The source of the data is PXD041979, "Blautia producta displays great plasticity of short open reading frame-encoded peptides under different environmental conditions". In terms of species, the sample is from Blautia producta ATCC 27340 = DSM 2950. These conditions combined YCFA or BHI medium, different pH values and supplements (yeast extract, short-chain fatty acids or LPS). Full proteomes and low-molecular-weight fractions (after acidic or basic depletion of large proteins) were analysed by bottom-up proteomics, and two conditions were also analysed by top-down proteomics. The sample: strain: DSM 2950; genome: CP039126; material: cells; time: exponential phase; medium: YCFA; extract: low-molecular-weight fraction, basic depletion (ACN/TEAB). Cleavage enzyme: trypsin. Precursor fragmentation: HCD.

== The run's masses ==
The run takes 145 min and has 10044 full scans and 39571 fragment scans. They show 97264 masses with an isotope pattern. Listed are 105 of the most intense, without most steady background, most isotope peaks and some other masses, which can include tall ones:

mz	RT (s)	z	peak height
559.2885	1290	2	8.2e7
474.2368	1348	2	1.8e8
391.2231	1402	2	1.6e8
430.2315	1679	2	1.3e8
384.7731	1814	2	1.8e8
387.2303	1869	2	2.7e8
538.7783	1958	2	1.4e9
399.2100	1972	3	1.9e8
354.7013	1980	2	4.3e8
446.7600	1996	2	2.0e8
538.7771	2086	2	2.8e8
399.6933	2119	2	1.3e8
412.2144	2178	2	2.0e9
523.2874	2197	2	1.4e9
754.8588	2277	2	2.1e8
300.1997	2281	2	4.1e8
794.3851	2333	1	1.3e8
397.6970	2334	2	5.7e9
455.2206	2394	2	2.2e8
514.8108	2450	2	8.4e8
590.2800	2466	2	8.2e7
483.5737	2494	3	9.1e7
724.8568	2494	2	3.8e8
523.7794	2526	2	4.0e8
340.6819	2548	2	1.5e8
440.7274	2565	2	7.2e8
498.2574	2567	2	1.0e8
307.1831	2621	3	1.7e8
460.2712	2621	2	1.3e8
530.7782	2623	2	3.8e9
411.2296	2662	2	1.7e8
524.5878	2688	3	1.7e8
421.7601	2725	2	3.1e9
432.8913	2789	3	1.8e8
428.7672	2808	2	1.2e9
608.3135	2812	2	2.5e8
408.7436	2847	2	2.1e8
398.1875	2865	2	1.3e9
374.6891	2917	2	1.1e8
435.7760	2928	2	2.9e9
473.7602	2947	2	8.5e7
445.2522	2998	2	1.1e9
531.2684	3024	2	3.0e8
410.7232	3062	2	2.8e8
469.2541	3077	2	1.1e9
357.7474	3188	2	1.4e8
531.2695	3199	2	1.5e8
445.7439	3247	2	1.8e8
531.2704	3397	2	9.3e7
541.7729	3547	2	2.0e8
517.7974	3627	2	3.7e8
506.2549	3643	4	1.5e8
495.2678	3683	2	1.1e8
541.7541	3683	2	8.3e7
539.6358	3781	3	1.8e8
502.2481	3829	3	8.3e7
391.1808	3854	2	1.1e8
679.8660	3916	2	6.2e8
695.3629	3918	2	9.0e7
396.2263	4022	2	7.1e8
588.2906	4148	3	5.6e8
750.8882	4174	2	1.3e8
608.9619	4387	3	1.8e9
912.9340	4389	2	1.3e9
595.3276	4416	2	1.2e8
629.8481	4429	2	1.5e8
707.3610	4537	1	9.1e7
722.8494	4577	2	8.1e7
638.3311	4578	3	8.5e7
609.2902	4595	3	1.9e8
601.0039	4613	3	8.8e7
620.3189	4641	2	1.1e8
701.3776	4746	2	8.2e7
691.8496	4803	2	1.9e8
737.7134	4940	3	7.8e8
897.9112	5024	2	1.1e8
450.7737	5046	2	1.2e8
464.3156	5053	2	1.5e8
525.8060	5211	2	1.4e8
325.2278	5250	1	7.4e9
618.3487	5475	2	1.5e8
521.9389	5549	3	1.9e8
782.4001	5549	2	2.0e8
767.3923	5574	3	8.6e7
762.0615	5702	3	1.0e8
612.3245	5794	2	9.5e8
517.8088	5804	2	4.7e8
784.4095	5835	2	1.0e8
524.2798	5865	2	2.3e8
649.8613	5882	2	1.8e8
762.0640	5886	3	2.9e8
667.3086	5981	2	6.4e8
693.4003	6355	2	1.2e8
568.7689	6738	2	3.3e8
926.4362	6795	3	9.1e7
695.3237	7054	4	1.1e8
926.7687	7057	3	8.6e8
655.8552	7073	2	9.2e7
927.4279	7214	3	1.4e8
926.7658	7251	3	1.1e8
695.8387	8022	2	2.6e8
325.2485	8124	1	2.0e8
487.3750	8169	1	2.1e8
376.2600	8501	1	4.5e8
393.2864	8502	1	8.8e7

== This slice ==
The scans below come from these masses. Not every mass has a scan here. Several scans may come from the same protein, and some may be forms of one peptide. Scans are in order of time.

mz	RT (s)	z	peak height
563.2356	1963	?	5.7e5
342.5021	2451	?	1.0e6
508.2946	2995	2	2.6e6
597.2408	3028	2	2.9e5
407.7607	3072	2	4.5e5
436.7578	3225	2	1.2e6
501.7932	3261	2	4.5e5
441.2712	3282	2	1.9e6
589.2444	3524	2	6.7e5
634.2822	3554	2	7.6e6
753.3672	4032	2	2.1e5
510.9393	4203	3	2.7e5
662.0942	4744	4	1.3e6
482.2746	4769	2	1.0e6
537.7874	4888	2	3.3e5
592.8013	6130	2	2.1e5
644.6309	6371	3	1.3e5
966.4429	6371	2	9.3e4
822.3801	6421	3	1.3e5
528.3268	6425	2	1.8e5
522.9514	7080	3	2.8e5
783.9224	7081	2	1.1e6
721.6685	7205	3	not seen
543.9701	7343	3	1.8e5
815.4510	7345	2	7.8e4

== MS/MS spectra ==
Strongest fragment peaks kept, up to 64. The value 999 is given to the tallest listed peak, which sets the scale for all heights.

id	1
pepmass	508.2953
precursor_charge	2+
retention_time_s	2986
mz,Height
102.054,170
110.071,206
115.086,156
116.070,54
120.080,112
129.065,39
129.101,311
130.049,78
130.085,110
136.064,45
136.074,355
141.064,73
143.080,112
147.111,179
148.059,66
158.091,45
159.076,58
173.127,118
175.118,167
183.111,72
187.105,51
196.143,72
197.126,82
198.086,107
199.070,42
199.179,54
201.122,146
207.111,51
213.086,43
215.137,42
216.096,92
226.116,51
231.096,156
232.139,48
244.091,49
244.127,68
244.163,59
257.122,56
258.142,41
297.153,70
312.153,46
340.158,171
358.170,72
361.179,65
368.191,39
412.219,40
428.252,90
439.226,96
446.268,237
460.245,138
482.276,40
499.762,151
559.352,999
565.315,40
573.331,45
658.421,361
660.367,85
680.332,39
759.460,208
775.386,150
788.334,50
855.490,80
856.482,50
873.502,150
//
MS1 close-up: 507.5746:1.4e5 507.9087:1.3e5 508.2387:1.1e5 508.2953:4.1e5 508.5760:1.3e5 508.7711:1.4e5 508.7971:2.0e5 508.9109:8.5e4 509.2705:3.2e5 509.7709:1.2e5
Interpreted peaks: 175.118 -> y_1 | 232.139 -> y_2 | 446.268 -> y_4 | 559.352 -> y_5 | 658.421 -> y_6 | 759.460 -> y_7 | 873.502 -> y_8 | 143.080 -> b_2 | 257.122 -> b_3 | 358.170 -> b_4 | 158.091 -> y_1-NH3 | 855.490 -> y_8-H2O | 856.482 -> y_8-NH3 | 428.252 -> y_8-H2O++ | 340.158 -> b_4-H2O | 439.226 -> b_5-H2O | 115.086 -> a_2 | 173.127 -> internal TV-CO | 183.111 -> internal TV-H2O | 197.126 -> internal IT-H2O | 198.086 -> internal NT-H2O | 201.122 -> internal TV | 215.137 -> internal IT | 216.096 -> internal NT
Interpretation: AANTVITIGR
Est. probability: 90%
Other possibilities: none in contention

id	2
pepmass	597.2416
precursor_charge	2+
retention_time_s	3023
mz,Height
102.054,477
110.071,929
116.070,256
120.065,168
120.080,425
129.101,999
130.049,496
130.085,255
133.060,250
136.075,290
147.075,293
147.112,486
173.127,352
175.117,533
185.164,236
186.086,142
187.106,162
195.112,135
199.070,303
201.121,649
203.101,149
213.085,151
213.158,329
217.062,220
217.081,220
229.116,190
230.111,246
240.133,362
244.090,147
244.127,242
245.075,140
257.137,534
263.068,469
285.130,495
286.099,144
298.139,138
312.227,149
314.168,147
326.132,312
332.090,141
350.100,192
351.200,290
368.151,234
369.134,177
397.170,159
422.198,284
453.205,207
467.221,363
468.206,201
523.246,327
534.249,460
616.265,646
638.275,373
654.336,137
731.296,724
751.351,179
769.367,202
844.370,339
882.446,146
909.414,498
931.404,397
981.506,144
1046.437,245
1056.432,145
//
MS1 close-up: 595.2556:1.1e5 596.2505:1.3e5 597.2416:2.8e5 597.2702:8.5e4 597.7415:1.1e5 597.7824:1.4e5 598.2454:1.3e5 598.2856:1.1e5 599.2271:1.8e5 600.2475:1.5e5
Interpreted peaks: 175.117 -> y_1 | 453.205 -> y_3 | 616.265 -> y_4 | 731.296 -> y_5 | 844.370 -> y_6 | 931.404 -> y_7 | 1046.437 -> y_8 | 263.068 -> b_2 | 350.100 -> b_3 | 199.070 -> b_2-CH4SO | 286.099 -> b_3-CH4SO | 332.090 -> b_3-H2O | 136.075 -> imm. Y
Interpretation: M[+15.9949]DSIDYYDR
Est. probability: 99%
Other possibilities: none in contention

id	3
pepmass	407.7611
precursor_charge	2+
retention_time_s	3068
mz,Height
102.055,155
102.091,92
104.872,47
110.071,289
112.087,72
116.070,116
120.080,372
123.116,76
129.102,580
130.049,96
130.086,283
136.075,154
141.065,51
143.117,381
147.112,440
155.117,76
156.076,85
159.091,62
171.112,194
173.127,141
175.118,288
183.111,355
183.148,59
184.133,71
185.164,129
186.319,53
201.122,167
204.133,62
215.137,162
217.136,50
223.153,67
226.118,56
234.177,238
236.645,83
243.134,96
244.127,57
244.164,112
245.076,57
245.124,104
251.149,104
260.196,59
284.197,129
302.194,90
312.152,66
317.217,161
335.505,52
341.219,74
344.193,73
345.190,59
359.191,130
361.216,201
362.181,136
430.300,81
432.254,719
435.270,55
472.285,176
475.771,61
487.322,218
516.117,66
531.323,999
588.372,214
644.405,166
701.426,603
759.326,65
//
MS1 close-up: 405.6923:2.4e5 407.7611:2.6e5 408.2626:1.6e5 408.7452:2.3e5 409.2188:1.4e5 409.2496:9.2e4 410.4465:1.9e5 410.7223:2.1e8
Interpreted peaks: 175.118 -> y_1 | 361.216 -> y_3 | 432.254 -> y_4 | 531.323 -> y_5 | 644.405 -> y_6 | 701.426 -> y_7 | 171.112 -> b_2 | 284.197 -> b_3 | 245.124 -> y_2-NH3 | 344.193 -> y_3-NH3 | 143.117 -> a_2 | 341.219 -> internal GIVA | 112.087 -> imm. R-NH3
Interpretation: LGIVAVSR
Est. probability: 99%
Other possibilities: none in contention

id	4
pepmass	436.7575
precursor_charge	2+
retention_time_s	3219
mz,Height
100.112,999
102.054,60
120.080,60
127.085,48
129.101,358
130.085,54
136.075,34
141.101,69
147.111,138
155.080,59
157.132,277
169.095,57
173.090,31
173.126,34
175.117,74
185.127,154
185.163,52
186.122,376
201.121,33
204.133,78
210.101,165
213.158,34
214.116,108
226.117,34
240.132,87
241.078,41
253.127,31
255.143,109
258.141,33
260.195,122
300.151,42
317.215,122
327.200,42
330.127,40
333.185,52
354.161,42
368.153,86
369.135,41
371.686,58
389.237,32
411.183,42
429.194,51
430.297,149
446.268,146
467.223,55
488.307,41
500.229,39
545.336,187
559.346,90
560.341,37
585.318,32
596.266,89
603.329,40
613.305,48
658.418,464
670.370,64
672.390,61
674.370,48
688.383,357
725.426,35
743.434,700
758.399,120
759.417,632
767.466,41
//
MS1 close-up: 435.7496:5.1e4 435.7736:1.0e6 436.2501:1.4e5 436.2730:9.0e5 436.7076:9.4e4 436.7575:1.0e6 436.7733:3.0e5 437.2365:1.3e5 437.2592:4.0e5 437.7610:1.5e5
Interpreted peaks: 147.111 -> y_1 | 260.195 -> y_2 | 317.215 -> y_3 | 430.297 -> y_4 | 559.346 -> y_5 | 688.383 -> y_6 | 759.417 -> y_7 | 185.127 -> b_2 | 129.101 -> y_1-H2O | 130.085 -> y_1-NH3 | 670.370 -> y_6-H2O | 157.132 -> a_2 | 300.151 -> internal ELG | 330.127 -> internal AEE | 429.194 -> internal EELG | 102.054 -> imm. E
Interpretation: LAEELGIK
Est. probability: 99%
Other possibilities: none in contention

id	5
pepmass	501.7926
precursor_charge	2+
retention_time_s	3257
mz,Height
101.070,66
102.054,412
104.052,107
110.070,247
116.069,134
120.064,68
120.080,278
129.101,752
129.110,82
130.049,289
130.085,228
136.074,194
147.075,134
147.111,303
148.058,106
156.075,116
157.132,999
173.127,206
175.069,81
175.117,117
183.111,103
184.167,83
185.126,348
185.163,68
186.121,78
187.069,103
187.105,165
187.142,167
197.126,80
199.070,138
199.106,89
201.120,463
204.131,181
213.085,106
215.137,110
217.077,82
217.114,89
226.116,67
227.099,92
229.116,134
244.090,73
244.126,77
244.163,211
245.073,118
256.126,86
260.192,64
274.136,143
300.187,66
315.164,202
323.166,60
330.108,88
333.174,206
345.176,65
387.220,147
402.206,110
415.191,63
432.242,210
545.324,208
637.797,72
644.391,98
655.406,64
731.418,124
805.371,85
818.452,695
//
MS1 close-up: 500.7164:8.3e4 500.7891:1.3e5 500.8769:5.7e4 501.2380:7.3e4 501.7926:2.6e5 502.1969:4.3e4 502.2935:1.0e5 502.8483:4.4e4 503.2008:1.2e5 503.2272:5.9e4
Interpreted peaks: 147.111 -> y_1 | 204.131 -> y_2 | 333.174 -> y_3 | 432.242 -> y_4 | 545.324 -> y_5 | 644.391 -> y_6 | 731.418 -> y_7 | 818.452 -> y_8 | 185.126 -> b_2 | 129.101 -> y_1-H2O | 130.085 -> y_1-NH3 | 186.121 -> y_2-H2O | 187.105 -> y_2-NH3 | 315.164 -> y_3-H2O | 157.132 -> a_2 | 244.163 -> a_3 | 256.126 -> internal SSV-H2O | 274.136 -> internal SSV | 300.187 -> internal SVL | 387.220 -> internal LSSV | 102.054 -> imm. E
Interpretation: ALSSVLVEGK
Est. probability: 90%
Other possibilities: none in contention

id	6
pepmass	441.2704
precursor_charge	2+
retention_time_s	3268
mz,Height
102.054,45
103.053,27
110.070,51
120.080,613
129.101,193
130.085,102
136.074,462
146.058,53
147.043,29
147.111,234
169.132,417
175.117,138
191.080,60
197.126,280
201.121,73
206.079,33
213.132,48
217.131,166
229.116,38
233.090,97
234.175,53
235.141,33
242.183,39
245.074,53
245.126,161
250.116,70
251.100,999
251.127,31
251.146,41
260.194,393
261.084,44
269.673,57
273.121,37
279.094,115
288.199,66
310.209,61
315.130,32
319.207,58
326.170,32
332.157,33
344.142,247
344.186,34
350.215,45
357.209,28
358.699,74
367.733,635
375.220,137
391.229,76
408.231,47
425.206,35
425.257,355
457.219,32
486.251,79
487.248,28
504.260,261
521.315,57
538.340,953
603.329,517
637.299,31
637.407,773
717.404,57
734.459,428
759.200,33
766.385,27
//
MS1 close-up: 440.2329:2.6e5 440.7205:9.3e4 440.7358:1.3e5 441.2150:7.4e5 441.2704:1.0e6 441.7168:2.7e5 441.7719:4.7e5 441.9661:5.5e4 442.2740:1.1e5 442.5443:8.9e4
Interpreted peaks: 175.117 -> y_1 | 288.199 -> y_2 | 425.257 -> y_3 | 538.340 -> y_4 | 269.673 -> y_4++ | 637.407 -> y_5 | 319.207 -> y_5++ | 734.459 -> y_6 | 367.733 -> y_6++ | 245.126 -> b_2 | 408.231 -> y_3-NH3 | 521.315 -> y_4-NH3 | 217.131 -> a_2 | 169.132 -> internal PV-CO | 197.126 -> internal PV | 251.146 -> internal LH | 310.209 -> internal PVL | 350.215 -> internal VLH | 110.070 -> imm. H | 120.080 -> imm. F
Interpretation: FPVLHIR
Est. probability: 99%
Other possibilities: none in contention

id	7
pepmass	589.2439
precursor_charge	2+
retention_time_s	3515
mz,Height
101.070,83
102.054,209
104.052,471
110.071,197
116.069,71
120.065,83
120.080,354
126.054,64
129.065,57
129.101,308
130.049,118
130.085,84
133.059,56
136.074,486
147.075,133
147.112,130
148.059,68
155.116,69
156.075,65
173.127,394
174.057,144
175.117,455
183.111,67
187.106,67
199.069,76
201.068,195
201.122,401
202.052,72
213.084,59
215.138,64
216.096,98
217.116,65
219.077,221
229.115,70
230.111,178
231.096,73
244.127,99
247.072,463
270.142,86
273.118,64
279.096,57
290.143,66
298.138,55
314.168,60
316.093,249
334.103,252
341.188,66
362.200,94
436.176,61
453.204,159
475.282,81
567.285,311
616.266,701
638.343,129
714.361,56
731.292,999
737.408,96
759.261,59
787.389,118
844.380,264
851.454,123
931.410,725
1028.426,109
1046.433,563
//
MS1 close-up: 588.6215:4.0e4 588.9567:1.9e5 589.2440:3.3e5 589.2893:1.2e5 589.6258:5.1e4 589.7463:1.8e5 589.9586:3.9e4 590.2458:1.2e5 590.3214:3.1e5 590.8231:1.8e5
Against scan 2, the neutral mass is about 16.00 Da lighter. Recurring here: that scan's y_1, y_3, y_4, y_5, y_6, y_7 and y_8. Moved by the same mass: that scan's b_2 to 247.072, b_3 to 334.103.
Interpreted peaks: 175.117 -> y_1 | 290.143 -> y_2 | 453.204 -> y_3 | 616.266 -> y_4 | 731.292 -> y_5 | 844.380 -> y_6 | 931.410 -> y_7 | 1046.433 -> y_8 | 247.072 -> b_2 | 334.103 -> b_3 | 273.118 -> y_2-NH3 | 436.176 -> y_3-NH3 | 1028.426 -> y_8-H2O | 316.093 -> b_3-H2O | 219.077 -> a_2 | 173.127 -> internal SI-CO | 183.111 -> internal SI-H2O | 201.122 -> internal SI | 229.115 -> internal ID | 279.096 -> internal DY | 104.052 -> imm. M | 136.074 -> imm. Y
Interpretation: MDSIDYYDR
Est. probability: 99%
Other possibilities: none in contention

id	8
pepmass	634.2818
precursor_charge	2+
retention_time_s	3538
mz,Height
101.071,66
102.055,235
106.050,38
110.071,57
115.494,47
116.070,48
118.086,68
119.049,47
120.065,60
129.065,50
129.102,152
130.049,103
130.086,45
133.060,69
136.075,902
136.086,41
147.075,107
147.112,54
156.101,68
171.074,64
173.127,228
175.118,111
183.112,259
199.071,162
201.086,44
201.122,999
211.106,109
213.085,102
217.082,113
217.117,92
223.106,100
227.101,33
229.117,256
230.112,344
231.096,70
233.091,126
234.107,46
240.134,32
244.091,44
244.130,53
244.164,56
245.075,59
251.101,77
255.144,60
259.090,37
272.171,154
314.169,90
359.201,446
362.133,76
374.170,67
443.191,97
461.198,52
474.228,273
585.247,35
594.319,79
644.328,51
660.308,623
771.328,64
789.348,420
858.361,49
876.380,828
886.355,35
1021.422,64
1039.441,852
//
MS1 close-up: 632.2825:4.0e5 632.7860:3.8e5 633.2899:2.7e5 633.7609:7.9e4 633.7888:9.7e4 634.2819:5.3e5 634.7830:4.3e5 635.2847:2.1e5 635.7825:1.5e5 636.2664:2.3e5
Interpreted peaks: 175.118 -> y_1 | 272.171 -> y_2 | 359.201 -> y_3 | 474.228 -> y_4 | 660.308 -> y_5 | 789.348 -> y_6 | 876.380 -> y_7 | 1039.441 -> y_8 | 229.117 -> b_2 | 255.144 -> y_2-NH3 | 211.106 -> b_2-H2O | 374.170 -> b_3-H2O | 461.198 -> b_4-H2O | 102.055 -> a_1 | 201.122 -> a_2 | 199.071 -> internal SE-H2O | 217.082 -> internal SE | 223.106 -> internal YS-CO | 233.091 -> internal YS-H2O | 251.101 -> internal YS | 136.075 -> imm. Y
Interpretation: EVYSEWDSPR
Est. probability: 99%
Other possibilities: none in contention

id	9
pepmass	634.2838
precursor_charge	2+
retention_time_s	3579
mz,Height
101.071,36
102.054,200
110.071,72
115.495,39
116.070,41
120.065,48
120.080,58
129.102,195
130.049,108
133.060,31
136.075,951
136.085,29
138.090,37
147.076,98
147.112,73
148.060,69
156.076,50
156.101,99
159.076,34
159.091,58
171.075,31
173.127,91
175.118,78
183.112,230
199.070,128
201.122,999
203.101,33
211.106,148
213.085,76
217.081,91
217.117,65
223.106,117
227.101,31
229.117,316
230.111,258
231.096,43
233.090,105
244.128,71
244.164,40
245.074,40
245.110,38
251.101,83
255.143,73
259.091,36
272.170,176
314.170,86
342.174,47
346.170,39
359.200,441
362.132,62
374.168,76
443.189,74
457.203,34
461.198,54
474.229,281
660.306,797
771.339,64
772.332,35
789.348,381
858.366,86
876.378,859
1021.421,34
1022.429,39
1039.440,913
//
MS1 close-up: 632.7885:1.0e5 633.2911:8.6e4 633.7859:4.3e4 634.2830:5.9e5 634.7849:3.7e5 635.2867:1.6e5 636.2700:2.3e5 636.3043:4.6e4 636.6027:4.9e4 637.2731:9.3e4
The same precursor as scan 8. The peaks in common include scan 8's y_1, y_2, y_3, y_4, y_5, y_6, y_7 and y_8.
Interpreted peaks: 175.118 -> y_1 | 272.170 -> y_2 | 359.200 -> y_3 | 474.229 -> y_4 | 660.306 -> y_5 | 789.348 -> y_6 | 876.378 -> y_7 | 1039.440 -> y_8 | 229.117 -> b_2 | 255.143 -> y_2-NH3 | 342.174 -> y_3-NH3 | 457.203 -> y_4-NH3 | 771.339 -> y_6-H2O | 858.366 -> y_7-H2O | 1021.421 -> y_8-H2O | 211.106 -> b_2-H2O | 374.168 -> b_3-H2O | 461.198 -> b_4-H2O | 102.054 -> a_1 | 201.122 -> a_2 | 199.070 -> internal SE-H2O | 217.081 -> internal SE | 223.106 -> internal YS-CO | 233.090 -> internal YS-H2O | 251.101 -> internal YS | 136.075 -> imm. Y | 159.091 -> imm. W | 1022.429 -> y_8-H2O isotope
Interpretation: EVYSEWDSPR
Est. probability: 99%
Other possibilities: none in contention

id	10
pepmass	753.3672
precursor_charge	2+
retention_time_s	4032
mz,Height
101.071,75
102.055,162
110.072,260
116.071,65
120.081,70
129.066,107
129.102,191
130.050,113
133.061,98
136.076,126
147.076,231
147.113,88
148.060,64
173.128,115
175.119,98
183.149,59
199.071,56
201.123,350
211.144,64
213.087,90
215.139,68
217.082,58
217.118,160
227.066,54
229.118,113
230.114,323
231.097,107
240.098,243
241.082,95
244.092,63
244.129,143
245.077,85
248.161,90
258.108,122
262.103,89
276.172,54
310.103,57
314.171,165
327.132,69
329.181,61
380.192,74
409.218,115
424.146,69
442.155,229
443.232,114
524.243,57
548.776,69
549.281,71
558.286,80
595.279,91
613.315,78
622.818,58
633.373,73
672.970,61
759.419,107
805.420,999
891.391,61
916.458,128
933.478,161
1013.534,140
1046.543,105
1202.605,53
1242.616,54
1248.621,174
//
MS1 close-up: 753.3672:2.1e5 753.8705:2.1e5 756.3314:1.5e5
Interpreted peaks: 175.119 -> y_1 | 409.218 -> y_3 | 524.243 -> y_4 | 595.279 -> y_5 | 805.420 -> y_7 | 933.478 -> y_8 | 1248.621 -> y_11 | 258.108 -> b_2 | 916.458 -> y_8-NH3 | 240.098 -> b_2-H2O | 241.082 -> b_2-NH3 | 327.132 -> b_3-H2O | 442.155 -> b_4-H2O | 102.055 -> a_1 | 230.114 -> a_2 | 183.149 -> internal PI-CO | 201.123 -> internal DL-CO | 211.144 -> internal PI | 229.118 -> internal DL | 101.071 -> imm. Q | 136.076 -> imm. Y
Interpretation: EQSDLQPIADAYR
Est. probability: 99%
Other possibilities: none in contention

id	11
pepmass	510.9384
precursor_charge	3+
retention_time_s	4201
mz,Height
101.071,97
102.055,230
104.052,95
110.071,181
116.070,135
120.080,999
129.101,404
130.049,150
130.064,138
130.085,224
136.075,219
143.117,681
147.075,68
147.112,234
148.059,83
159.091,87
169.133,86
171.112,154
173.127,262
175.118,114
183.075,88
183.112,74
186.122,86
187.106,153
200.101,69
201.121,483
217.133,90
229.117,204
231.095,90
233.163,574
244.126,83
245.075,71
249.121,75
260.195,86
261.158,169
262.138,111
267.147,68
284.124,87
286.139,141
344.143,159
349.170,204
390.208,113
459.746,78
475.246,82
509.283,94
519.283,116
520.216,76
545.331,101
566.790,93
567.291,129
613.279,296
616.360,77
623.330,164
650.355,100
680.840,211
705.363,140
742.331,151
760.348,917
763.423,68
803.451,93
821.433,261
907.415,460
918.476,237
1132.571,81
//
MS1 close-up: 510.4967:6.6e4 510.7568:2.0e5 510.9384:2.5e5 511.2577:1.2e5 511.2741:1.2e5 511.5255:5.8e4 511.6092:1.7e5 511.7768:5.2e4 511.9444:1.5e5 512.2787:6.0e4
Interpreted peaks: 147.112 -> y_1 | 475.246 -> y_4 | 803.451 -> y_7 | 918.476 -> y_8 | 459.746 -> y_8++ | 509.283 -> y_9++ | 1132.571 -> y_10 | 566.790 -> y_10++ | 623.330 -> y_11++ | 680.840 -> y_12++ | 171.112 -> b_2 | 286.139 -> b_3 | 129.101 -> y_1-H2O | 130.085 -> y_1-NH3 | 201.121 -> y_2-NH3 | 143.117 -> a_2 | 344.143 -> internal DLD | 101.071 -> imm. Q | 102.055 -> imm. E | 567.291 -> y_10++ isotope
Interpretation: GLDLDVDSLKEQAK
Est. probability: 99%
Other possibilities: none in contention

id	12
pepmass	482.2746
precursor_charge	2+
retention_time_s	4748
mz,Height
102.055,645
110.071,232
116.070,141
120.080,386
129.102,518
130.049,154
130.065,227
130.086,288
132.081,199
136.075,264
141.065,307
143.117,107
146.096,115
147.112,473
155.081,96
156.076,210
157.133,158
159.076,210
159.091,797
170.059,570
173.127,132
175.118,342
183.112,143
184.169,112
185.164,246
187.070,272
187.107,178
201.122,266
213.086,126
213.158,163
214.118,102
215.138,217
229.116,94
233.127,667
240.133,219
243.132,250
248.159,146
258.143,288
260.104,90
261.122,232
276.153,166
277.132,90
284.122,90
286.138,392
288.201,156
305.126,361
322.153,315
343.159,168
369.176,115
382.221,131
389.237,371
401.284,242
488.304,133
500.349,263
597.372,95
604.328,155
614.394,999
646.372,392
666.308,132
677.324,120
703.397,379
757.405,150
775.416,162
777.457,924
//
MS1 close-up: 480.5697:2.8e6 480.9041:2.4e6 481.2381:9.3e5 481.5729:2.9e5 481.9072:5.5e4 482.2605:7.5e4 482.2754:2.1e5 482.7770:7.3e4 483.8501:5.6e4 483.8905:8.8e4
Interpreted peaks: 175.118 -> y_1 | 288.201 -> y_2 | 401.284 -> y_3 | 500.349 -> y_4 | 614.394 -> y_5 | 777.457 -> y_6 | 597.372 -> y_5-NH3 | 322.153 -> a_2 | 136.075 -> imm. Y | 159.091 -> imm. W
Interpretation: WYNVLLR
Est. probability: 99%
Other possibilities: none in contention

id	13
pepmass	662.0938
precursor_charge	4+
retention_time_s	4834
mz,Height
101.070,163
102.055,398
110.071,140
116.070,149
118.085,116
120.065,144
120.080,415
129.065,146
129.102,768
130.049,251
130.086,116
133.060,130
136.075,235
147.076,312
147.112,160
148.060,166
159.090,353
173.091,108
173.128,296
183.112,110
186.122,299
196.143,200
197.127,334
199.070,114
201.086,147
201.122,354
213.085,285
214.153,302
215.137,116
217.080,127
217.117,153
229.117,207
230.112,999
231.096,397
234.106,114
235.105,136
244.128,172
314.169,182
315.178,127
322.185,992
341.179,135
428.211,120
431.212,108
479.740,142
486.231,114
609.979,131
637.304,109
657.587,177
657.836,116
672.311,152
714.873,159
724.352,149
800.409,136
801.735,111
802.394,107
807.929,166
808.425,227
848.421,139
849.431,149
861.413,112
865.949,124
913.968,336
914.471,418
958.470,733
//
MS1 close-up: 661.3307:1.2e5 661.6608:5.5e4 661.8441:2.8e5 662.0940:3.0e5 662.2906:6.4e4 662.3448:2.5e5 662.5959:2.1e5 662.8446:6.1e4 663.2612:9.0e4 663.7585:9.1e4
Interpreted peaks: none made
Interpretation: none found

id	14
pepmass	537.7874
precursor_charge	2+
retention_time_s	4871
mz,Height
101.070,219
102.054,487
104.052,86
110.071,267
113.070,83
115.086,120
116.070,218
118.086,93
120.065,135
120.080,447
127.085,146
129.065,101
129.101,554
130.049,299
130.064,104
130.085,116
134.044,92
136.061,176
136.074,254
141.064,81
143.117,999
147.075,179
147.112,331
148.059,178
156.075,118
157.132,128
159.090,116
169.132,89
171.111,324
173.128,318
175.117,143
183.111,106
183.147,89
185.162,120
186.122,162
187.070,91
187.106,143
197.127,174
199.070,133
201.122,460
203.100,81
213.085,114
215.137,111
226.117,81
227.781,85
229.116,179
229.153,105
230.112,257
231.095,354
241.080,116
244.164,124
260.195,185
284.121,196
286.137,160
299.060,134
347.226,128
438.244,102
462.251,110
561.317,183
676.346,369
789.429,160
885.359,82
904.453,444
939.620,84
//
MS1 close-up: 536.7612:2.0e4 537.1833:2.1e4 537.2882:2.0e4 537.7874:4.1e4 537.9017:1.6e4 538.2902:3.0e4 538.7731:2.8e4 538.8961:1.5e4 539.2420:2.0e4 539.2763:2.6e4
Against scan 11, this peptide measures about 456.23 Da lighter. The peaks in common include scan 11's b_2, b_3 and y_1. Moved by the same mass: scan 11's y_7 to 347.226 (y_3 here), y_8 to 462.251 (y_4 here), y_10 to 676.346 (y_6 here).
Interpreted peaks: 147.112 -> y_1 | 260.195 -> y_2 | 347.226 -> y_3 | 462.251 -> y_4 | 561.317 -> y_5 | 676.346 -> y_6 | 789.429 -> y_7 | 904.453 -> y_8 | 171.111 -> b_2 | 286.137 -> b_3 | 129.101 -> y_1-H2O | 130.085 -> y_1-NH3 | 143.117 -> a_2
Interpretation: GLDLDVDSLK
Est. probability: 99%
Other possibilities: none in contention

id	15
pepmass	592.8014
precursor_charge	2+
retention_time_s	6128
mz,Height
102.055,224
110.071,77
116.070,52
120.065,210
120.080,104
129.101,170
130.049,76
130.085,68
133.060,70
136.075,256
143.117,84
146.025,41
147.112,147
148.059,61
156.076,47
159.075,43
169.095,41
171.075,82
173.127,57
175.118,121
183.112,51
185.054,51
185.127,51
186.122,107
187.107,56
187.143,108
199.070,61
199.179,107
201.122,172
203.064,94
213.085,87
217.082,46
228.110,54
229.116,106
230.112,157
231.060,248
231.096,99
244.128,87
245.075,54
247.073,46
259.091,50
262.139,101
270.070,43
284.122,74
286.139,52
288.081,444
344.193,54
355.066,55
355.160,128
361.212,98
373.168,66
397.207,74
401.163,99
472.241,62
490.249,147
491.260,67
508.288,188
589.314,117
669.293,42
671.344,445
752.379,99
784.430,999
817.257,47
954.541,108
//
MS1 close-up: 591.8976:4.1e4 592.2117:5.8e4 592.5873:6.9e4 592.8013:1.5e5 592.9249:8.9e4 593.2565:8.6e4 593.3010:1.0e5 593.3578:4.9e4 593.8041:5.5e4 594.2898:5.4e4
Interpreted peaks: 175.118 -> y_1 | 361.212 -> y_3 | 508.288 -> y_4 | 671.344 -> y_5 | 784.430 -> y_6 | 954.541 -> y_8 | 231.060 -> b_2 | 288.081 -> b_3 | 401.163 -> b_4 | 344.193 -> y_3-NH3 | 491.260 -> y_4-NH3 | 270.070 -> b_3-H2O | 203.064 -> a_2 | 373.168 -> a_4 | 169.095 -> internal SV-H2O | 187.107 -> internal SV | 286.139 -> internal DGI | 120.080 -> imm. F | 136.075 -> imm. Y
Interpretation: DDGILYFSVR
Est. probability: 99%
Other possibilities: none in contention

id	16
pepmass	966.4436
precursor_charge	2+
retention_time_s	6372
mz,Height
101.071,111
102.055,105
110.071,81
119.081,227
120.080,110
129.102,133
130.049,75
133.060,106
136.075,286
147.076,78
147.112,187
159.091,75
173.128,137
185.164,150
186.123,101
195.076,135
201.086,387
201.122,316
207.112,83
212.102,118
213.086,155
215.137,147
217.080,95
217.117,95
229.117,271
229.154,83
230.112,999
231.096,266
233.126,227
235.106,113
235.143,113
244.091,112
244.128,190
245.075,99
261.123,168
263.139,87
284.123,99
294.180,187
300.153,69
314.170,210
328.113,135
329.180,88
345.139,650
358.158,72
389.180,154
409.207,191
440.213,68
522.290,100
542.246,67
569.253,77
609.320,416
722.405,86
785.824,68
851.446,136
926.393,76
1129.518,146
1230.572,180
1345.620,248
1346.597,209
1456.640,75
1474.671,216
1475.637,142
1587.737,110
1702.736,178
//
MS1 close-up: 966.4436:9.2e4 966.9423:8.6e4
Interpreted peaks: 147.112 -> y_1 | 294.180 -> y_2 | 409.207 -> y_3 | 522.290 -> y_4 | 609.320 -> y_5 | 722.405 -> y_6 | 851.446 -> y_7 | 1230.572 -> y_10 | 1345.620 -> y_11 | 1587.737 -> y_13 | 230.112 -> b_2 | 345.139 -> b_3 | 129.102 -> y_1-H2O | 1456.640 -> y_12-H2O | 212.102 -> b_2-H2O | 213.086 -> b_2-NH3 | 328.113 -> b_3-NH3 | 440.213 -> b_4-H2O | 569.253 -> b_5-H2O | 173.128 -> internal IS-CO | 201.122 -> internal IS | 217.080 -> internal DT | 229.117 -> internal DL | 244.091 -> internal QD | 245.075 -> internal ED | 358.158 -> internal DLE | 101.071 -> imm. Q | 102.055 -> imm. E | 120.080 -> imm. F | 136.075 -> imm. Y
Interpretation: TQDLEDTYDEISIDFK
Est. probability: 99%
Other possibilities: none in contention

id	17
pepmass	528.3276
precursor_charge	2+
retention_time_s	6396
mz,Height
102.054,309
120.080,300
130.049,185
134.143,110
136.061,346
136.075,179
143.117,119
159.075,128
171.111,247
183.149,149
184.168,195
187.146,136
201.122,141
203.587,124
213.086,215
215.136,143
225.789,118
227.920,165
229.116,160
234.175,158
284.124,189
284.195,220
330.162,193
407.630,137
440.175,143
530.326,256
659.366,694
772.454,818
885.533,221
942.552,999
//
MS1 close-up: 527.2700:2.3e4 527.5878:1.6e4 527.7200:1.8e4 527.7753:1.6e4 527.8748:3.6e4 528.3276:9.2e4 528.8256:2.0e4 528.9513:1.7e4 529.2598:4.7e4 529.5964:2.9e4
Interpreted peaks: 530.326 -> y_4 | 659.366 -> y_5 | 772.454 -> y_6 | 885.533 -> y_7 | 942.552 -> y_8 | 171.111 -> b_2 | 284.195 -> b_3 | 143.117 -> a_2 | 102.054 -> imm. E
Interpretation: IGILEEILR
Est. probability: 95%
Other possibilities: none in contention

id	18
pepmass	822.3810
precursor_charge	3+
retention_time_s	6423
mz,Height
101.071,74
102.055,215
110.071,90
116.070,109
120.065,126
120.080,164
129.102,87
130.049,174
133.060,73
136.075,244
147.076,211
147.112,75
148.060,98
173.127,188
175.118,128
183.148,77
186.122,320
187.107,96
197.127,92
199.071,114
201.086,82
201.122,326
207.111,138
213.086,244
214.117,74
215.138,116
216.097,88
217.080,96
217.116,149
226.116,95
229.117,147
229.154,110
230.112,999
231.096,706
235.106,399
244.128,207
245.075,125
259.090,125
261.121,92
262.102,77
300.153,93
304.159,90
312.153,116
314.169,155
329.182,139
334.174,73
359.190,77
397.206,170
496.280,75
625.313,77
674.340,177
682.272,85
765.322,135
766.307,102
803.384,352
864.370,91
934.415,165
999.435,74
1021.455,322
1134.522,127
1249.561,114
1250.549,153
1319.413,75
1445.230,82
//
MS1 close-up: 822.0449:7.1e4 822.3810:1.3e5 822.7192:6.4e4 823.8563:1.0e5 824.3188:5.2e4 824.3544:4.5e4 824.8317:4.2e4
Interpreted peaks: 175.118 -> y_1 | 304.159 -> y_2 | 674.340 -> y_5 | 803.384 -> y_6 | 934.415 -> y_7 | 1021.455 -> y_8 | 1249.561 -> y_10 | 235.106 -> b_2 | 334.174 -> b_3 | 207.111 -> a_2 | 101.071 -> imm. Q | 102.055 -> imm. E | 136.075 -> imm. Y
Interpretation: YAVPYYEETVDLSMEEQLER isolated at M+1
Est. probability: 90%
Other possibilities: none in contention

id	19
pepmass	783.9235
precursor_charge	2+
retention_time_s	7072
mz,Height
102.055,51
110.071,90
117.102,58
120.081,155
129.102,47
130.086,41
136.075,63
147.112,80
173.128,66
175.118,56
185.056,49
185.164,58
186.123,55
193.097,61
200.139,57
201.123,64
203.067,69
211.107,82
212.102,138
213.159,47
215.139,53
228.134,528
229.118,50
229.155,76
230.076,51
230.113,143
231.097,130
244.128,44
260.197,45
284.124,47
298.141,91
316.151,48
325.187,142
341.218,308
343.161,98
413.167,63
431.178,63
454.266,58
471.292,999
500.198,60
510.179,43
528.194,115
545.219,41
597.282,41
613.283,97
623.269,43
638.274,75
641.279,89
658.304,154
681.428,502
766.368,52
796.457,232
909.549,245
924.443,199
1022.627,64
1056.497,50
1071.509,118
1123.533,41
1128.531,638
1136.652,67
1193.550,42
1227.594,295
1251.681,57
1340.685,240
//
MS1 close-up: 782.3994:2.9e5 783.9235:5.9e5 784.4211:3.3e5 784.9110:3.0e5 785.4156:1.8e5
Interpreted peaks: 147.112 -> y_1 | 260.197 -> y_2 | 471.292 -> y_4 | 681.428 -> y_6 | 796.457 -> y_7 | 909.549 -> y_8 | 1022.627 -> y_9 | 1136.652 -> y_10 | 1251.681 -> y_11 | 203.067 -> b_2 | 316.151 -> b_3 | 431.178 -> b_4 | 545.219 -> b_5 | 658.304 -> b_6 | 129.102 -> y_1-H2O | 130.086 -> y_1-NH3 | 454.266 -> y_4-NH3 | 185.056 -> b_2-H2O | 298.141 -> b_3-H2O | 413.167 -> b_4-H2O | 528.194 -> b_5-NH3 | 641.279 -> b_6-NH3 | 325.187 -> internal IPN | 343.161 -> internal LDN
Interpretation: DSLDNLLDPIPNIK
Est. probability: 99%
Other possibilities: none in contention
Likely interfering peptide: VQLVGFGTFEVSER [z=2] - 175.118 -> y_1 | 228.134 -> b_2 | 341.218 -> b_3 | 766.368 -> y_6 | 924.443 -> y_8 | 1071.509 -> y_9 | 1128.531 -> y_10 | 1227.594 -> y_11 | 1340.685 -> y_12

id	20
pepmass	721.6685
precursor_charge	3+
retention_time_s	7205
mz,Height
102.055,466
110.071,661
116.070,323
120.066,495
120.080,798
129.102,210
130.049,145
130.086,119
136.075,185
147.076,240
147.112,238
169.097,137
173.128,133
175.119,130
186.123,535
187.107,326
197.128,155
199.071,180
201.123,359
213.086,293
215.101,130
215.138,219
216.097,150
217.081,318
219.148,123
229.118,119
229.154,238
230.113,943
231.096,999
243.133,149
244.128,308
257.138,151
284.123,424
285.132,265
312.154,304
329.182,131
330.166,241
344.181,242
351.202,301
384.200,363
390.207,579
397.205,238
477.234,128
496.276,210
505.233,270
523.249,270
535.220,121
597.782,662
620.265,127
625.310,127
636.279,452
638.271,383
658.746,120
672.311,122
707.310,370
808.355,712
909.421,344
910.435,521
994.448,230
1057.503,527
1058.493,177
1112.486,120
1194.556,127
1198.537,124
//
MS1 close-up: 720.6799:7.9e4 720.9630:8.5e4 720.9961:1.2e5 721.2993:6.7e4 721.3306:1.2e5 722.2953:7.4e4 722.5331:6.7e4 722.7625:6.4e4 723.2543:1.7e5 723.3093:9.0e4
Interpreted peaks: 175.119 -> y_1 | 390.207 -> y_4 | 505.233 -> y_5 | 636.279 -> y_6 | 707.310 -> y_7 | 808.355 -> y_8 | 994.448 -> y_10 | 1198.537 -> y_12 | 217.081 -> b_2 | 330.166 -> b_3 | 477.234 -> b_4 | 199.071 -> b_2-H2O | 312.154 -> b_3-H2O | 216.097 -> internal GSA | 102.055 -> imm. E | 120.080 -> imm. F
Interpretation: DTLFLEDEGFSVTAMDGSAR isolated at M+2
Est. probability: 99%
Other possibilities: none in contention

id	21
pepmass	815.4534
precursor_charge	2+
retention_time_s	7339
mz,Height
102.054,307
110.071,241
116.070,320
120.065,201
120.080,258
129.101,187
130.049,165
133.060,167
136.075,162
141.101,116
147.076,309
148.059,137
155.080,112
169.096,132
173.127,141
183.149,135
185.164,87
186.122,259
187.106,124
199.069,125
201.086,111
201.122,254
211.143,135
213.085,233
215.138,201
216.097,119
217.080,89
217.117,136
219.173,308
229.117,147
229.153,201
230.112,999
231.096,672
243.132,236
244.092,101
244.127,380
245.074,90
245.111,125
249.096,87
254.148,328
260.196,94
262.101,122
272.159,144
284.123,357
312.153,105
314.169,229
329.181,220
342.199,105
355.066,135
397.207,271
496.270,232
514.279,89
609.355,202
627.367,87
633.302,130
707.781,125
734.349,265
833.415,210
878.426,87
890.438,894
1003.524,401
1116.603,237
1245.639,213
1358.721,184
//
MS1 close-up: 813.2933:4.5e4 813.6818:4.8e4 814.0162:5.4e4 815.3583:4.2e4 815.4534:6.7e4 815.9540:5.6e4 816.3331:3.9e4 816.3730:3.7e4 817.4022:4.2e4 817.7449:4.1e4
Interpreted peaks: 260.196 -> y_2 | 633.302 -> y_5 | 734.349 -> y_6 | 833.415 -> y_7 | 890.438 -> y_8 | 1003.524 -> y_9 | 1116.603 -> y_10 | 1245.639 -> y_11 | 1358.721 -> y_12 | 272.159 -> b_3 | 514.279 -> b_5 | 627.367 -> b_6 | 129.101 -> y_1-H2O | 155.080 -> b_2-H2O | 254.148 -> b_3-H2O | 496.270 -> b_5-H2O | 609.355 -> b_6-H2O | 342.199 -> internal VLE | 102.054 -> imm. E
Interpretation: ATVLELLGVTEEDLK
Est. probability: 99%
Other possibilities: none in contention

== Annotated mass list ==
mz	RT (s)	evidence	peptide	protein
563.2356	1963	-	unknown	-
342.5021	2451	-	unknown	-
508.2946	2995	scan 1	AANTVITIGR	Cytidylate kinase-like family protein (A0ABX6J6X9)
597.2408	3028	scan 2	M[+15.9949]DSIDYYDR	Class I SAM-dependent methyltransferase (A0ABX6J9Y8)
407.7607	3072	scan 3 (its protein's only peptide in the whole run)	LGIVAVSR	Fucose isomerase (A0ABX6JCF1) (rests on one peptide)
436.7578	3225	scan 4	LAEELGIK	Cytidylate kinase-like family protein (A0ABX6J6X9)
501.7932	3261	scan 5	ALSSVLVEGK	DUF1002 domain-containing protein (A0ABX6J8S5)
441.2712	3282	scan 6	FPVLHIR	Uncharacterized protein (A0ABX6JEA2)
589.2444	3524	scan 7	MDSIDYYDR	Class I SAM-dependent methyltransferase (A0ABX6J9Y8)
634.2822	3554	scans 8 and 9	EVYSEWDSPR	Uncharacterized protein (A0ABX6JEA2)
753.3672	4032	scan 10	EQSDLQPIADAYR	prfA
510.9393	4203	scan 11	GLDLDVDSLKEQAK	DUF1002 domain-containing protein (A0ABX6J8S5)
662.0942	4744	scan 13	unknown	-
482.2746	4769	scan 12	WYNVLLR	Class I SAM-dependent methyltransferase (A0ABX6J9Y8)
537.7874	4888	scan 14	GLDLDVDSLK	DUF1002 domain-containing protein (A0ABX6J8S5)
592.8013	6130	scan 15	DDGILYFSVR	Class I SAM-dependent methyltransferase (A0ABX6J9Y8)
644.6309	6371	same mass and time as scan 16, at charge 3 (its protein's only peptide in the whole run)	TQDLEDTYDEISIDFK	DUF5067 domain-containing protein (A0ABX6JGI8) (rests on one peptide)
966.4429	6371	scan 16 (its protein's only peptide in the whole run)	TQDLEDTYDEISIDFK	DUF5067 domain-containing protein (A0ABX6JGI8) (rests on one peptide)
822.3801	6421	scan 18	YAVPYYEETVDLSMEEQLER isolated at M+1	Class I SAM-dependent methyltransferase (A0ABX6J9Y8)
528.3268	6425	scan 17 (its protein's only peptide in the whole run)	IGILEEILR	DUF2304 domain-containing protein (A0ABX6JIT3) (rests on one peptide)
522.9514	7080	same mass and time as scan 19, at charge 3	DSLDNLLDPIPNIK	Class I SAM-dependent methyltransferase (A0ABX6J9Y8)
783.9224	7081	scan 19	DSLDNLLDPIPNIK	Class I SAM-dependent methyltransferase (A0ABX6J9Y8)
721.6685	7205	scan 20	DTLFLEDEGFSVTAMDGSAR isolated at M+2	Class I SAM-dependent methyltransferase (A0ABX6J9Y8)
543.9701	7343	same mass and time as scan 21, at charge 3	ATVLELLGVTEEDLK	DUF1002 domain-containing protein (A0ABX6J8S5)
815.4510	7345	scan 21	ATVLELLGVTEEDLK	DUF1002 domain-containing protein (A0ABX6J8S5)

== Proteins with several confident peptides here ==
- Scans 1 and 4: 2 peptides of Cytidylate kinase-like family protein (GXM18_03610, A0ABX6J6X9). These scans cover residues 2-11 and 24-31 of its 213 residues.
- Scans 2, 7, 12, 15, 18, 19 and 20: 6 peptides of Class I SAM-dependent methyltransferase (GXM18_15815, A0ABX6J9Y8). These scans cover residues 1-29, 50-69, 126-135, 154-167 and 186-192 of its 199 residues.
- Scans 5, 11, 14 and 21: 4 peptides of DUF1002 domain-containing protein (GXM18_13975, A0ABX6J8S5). These scans cover residues 48-62, 91-100 and 246-259 of its 295 residues.
- Scans 6, 8 and 9: 2 peptides of Uncharacterized protein (GXM18_17705, A0ABX6JEA2). These scans cover residues 74-80 and 139-148 of its 184 residues.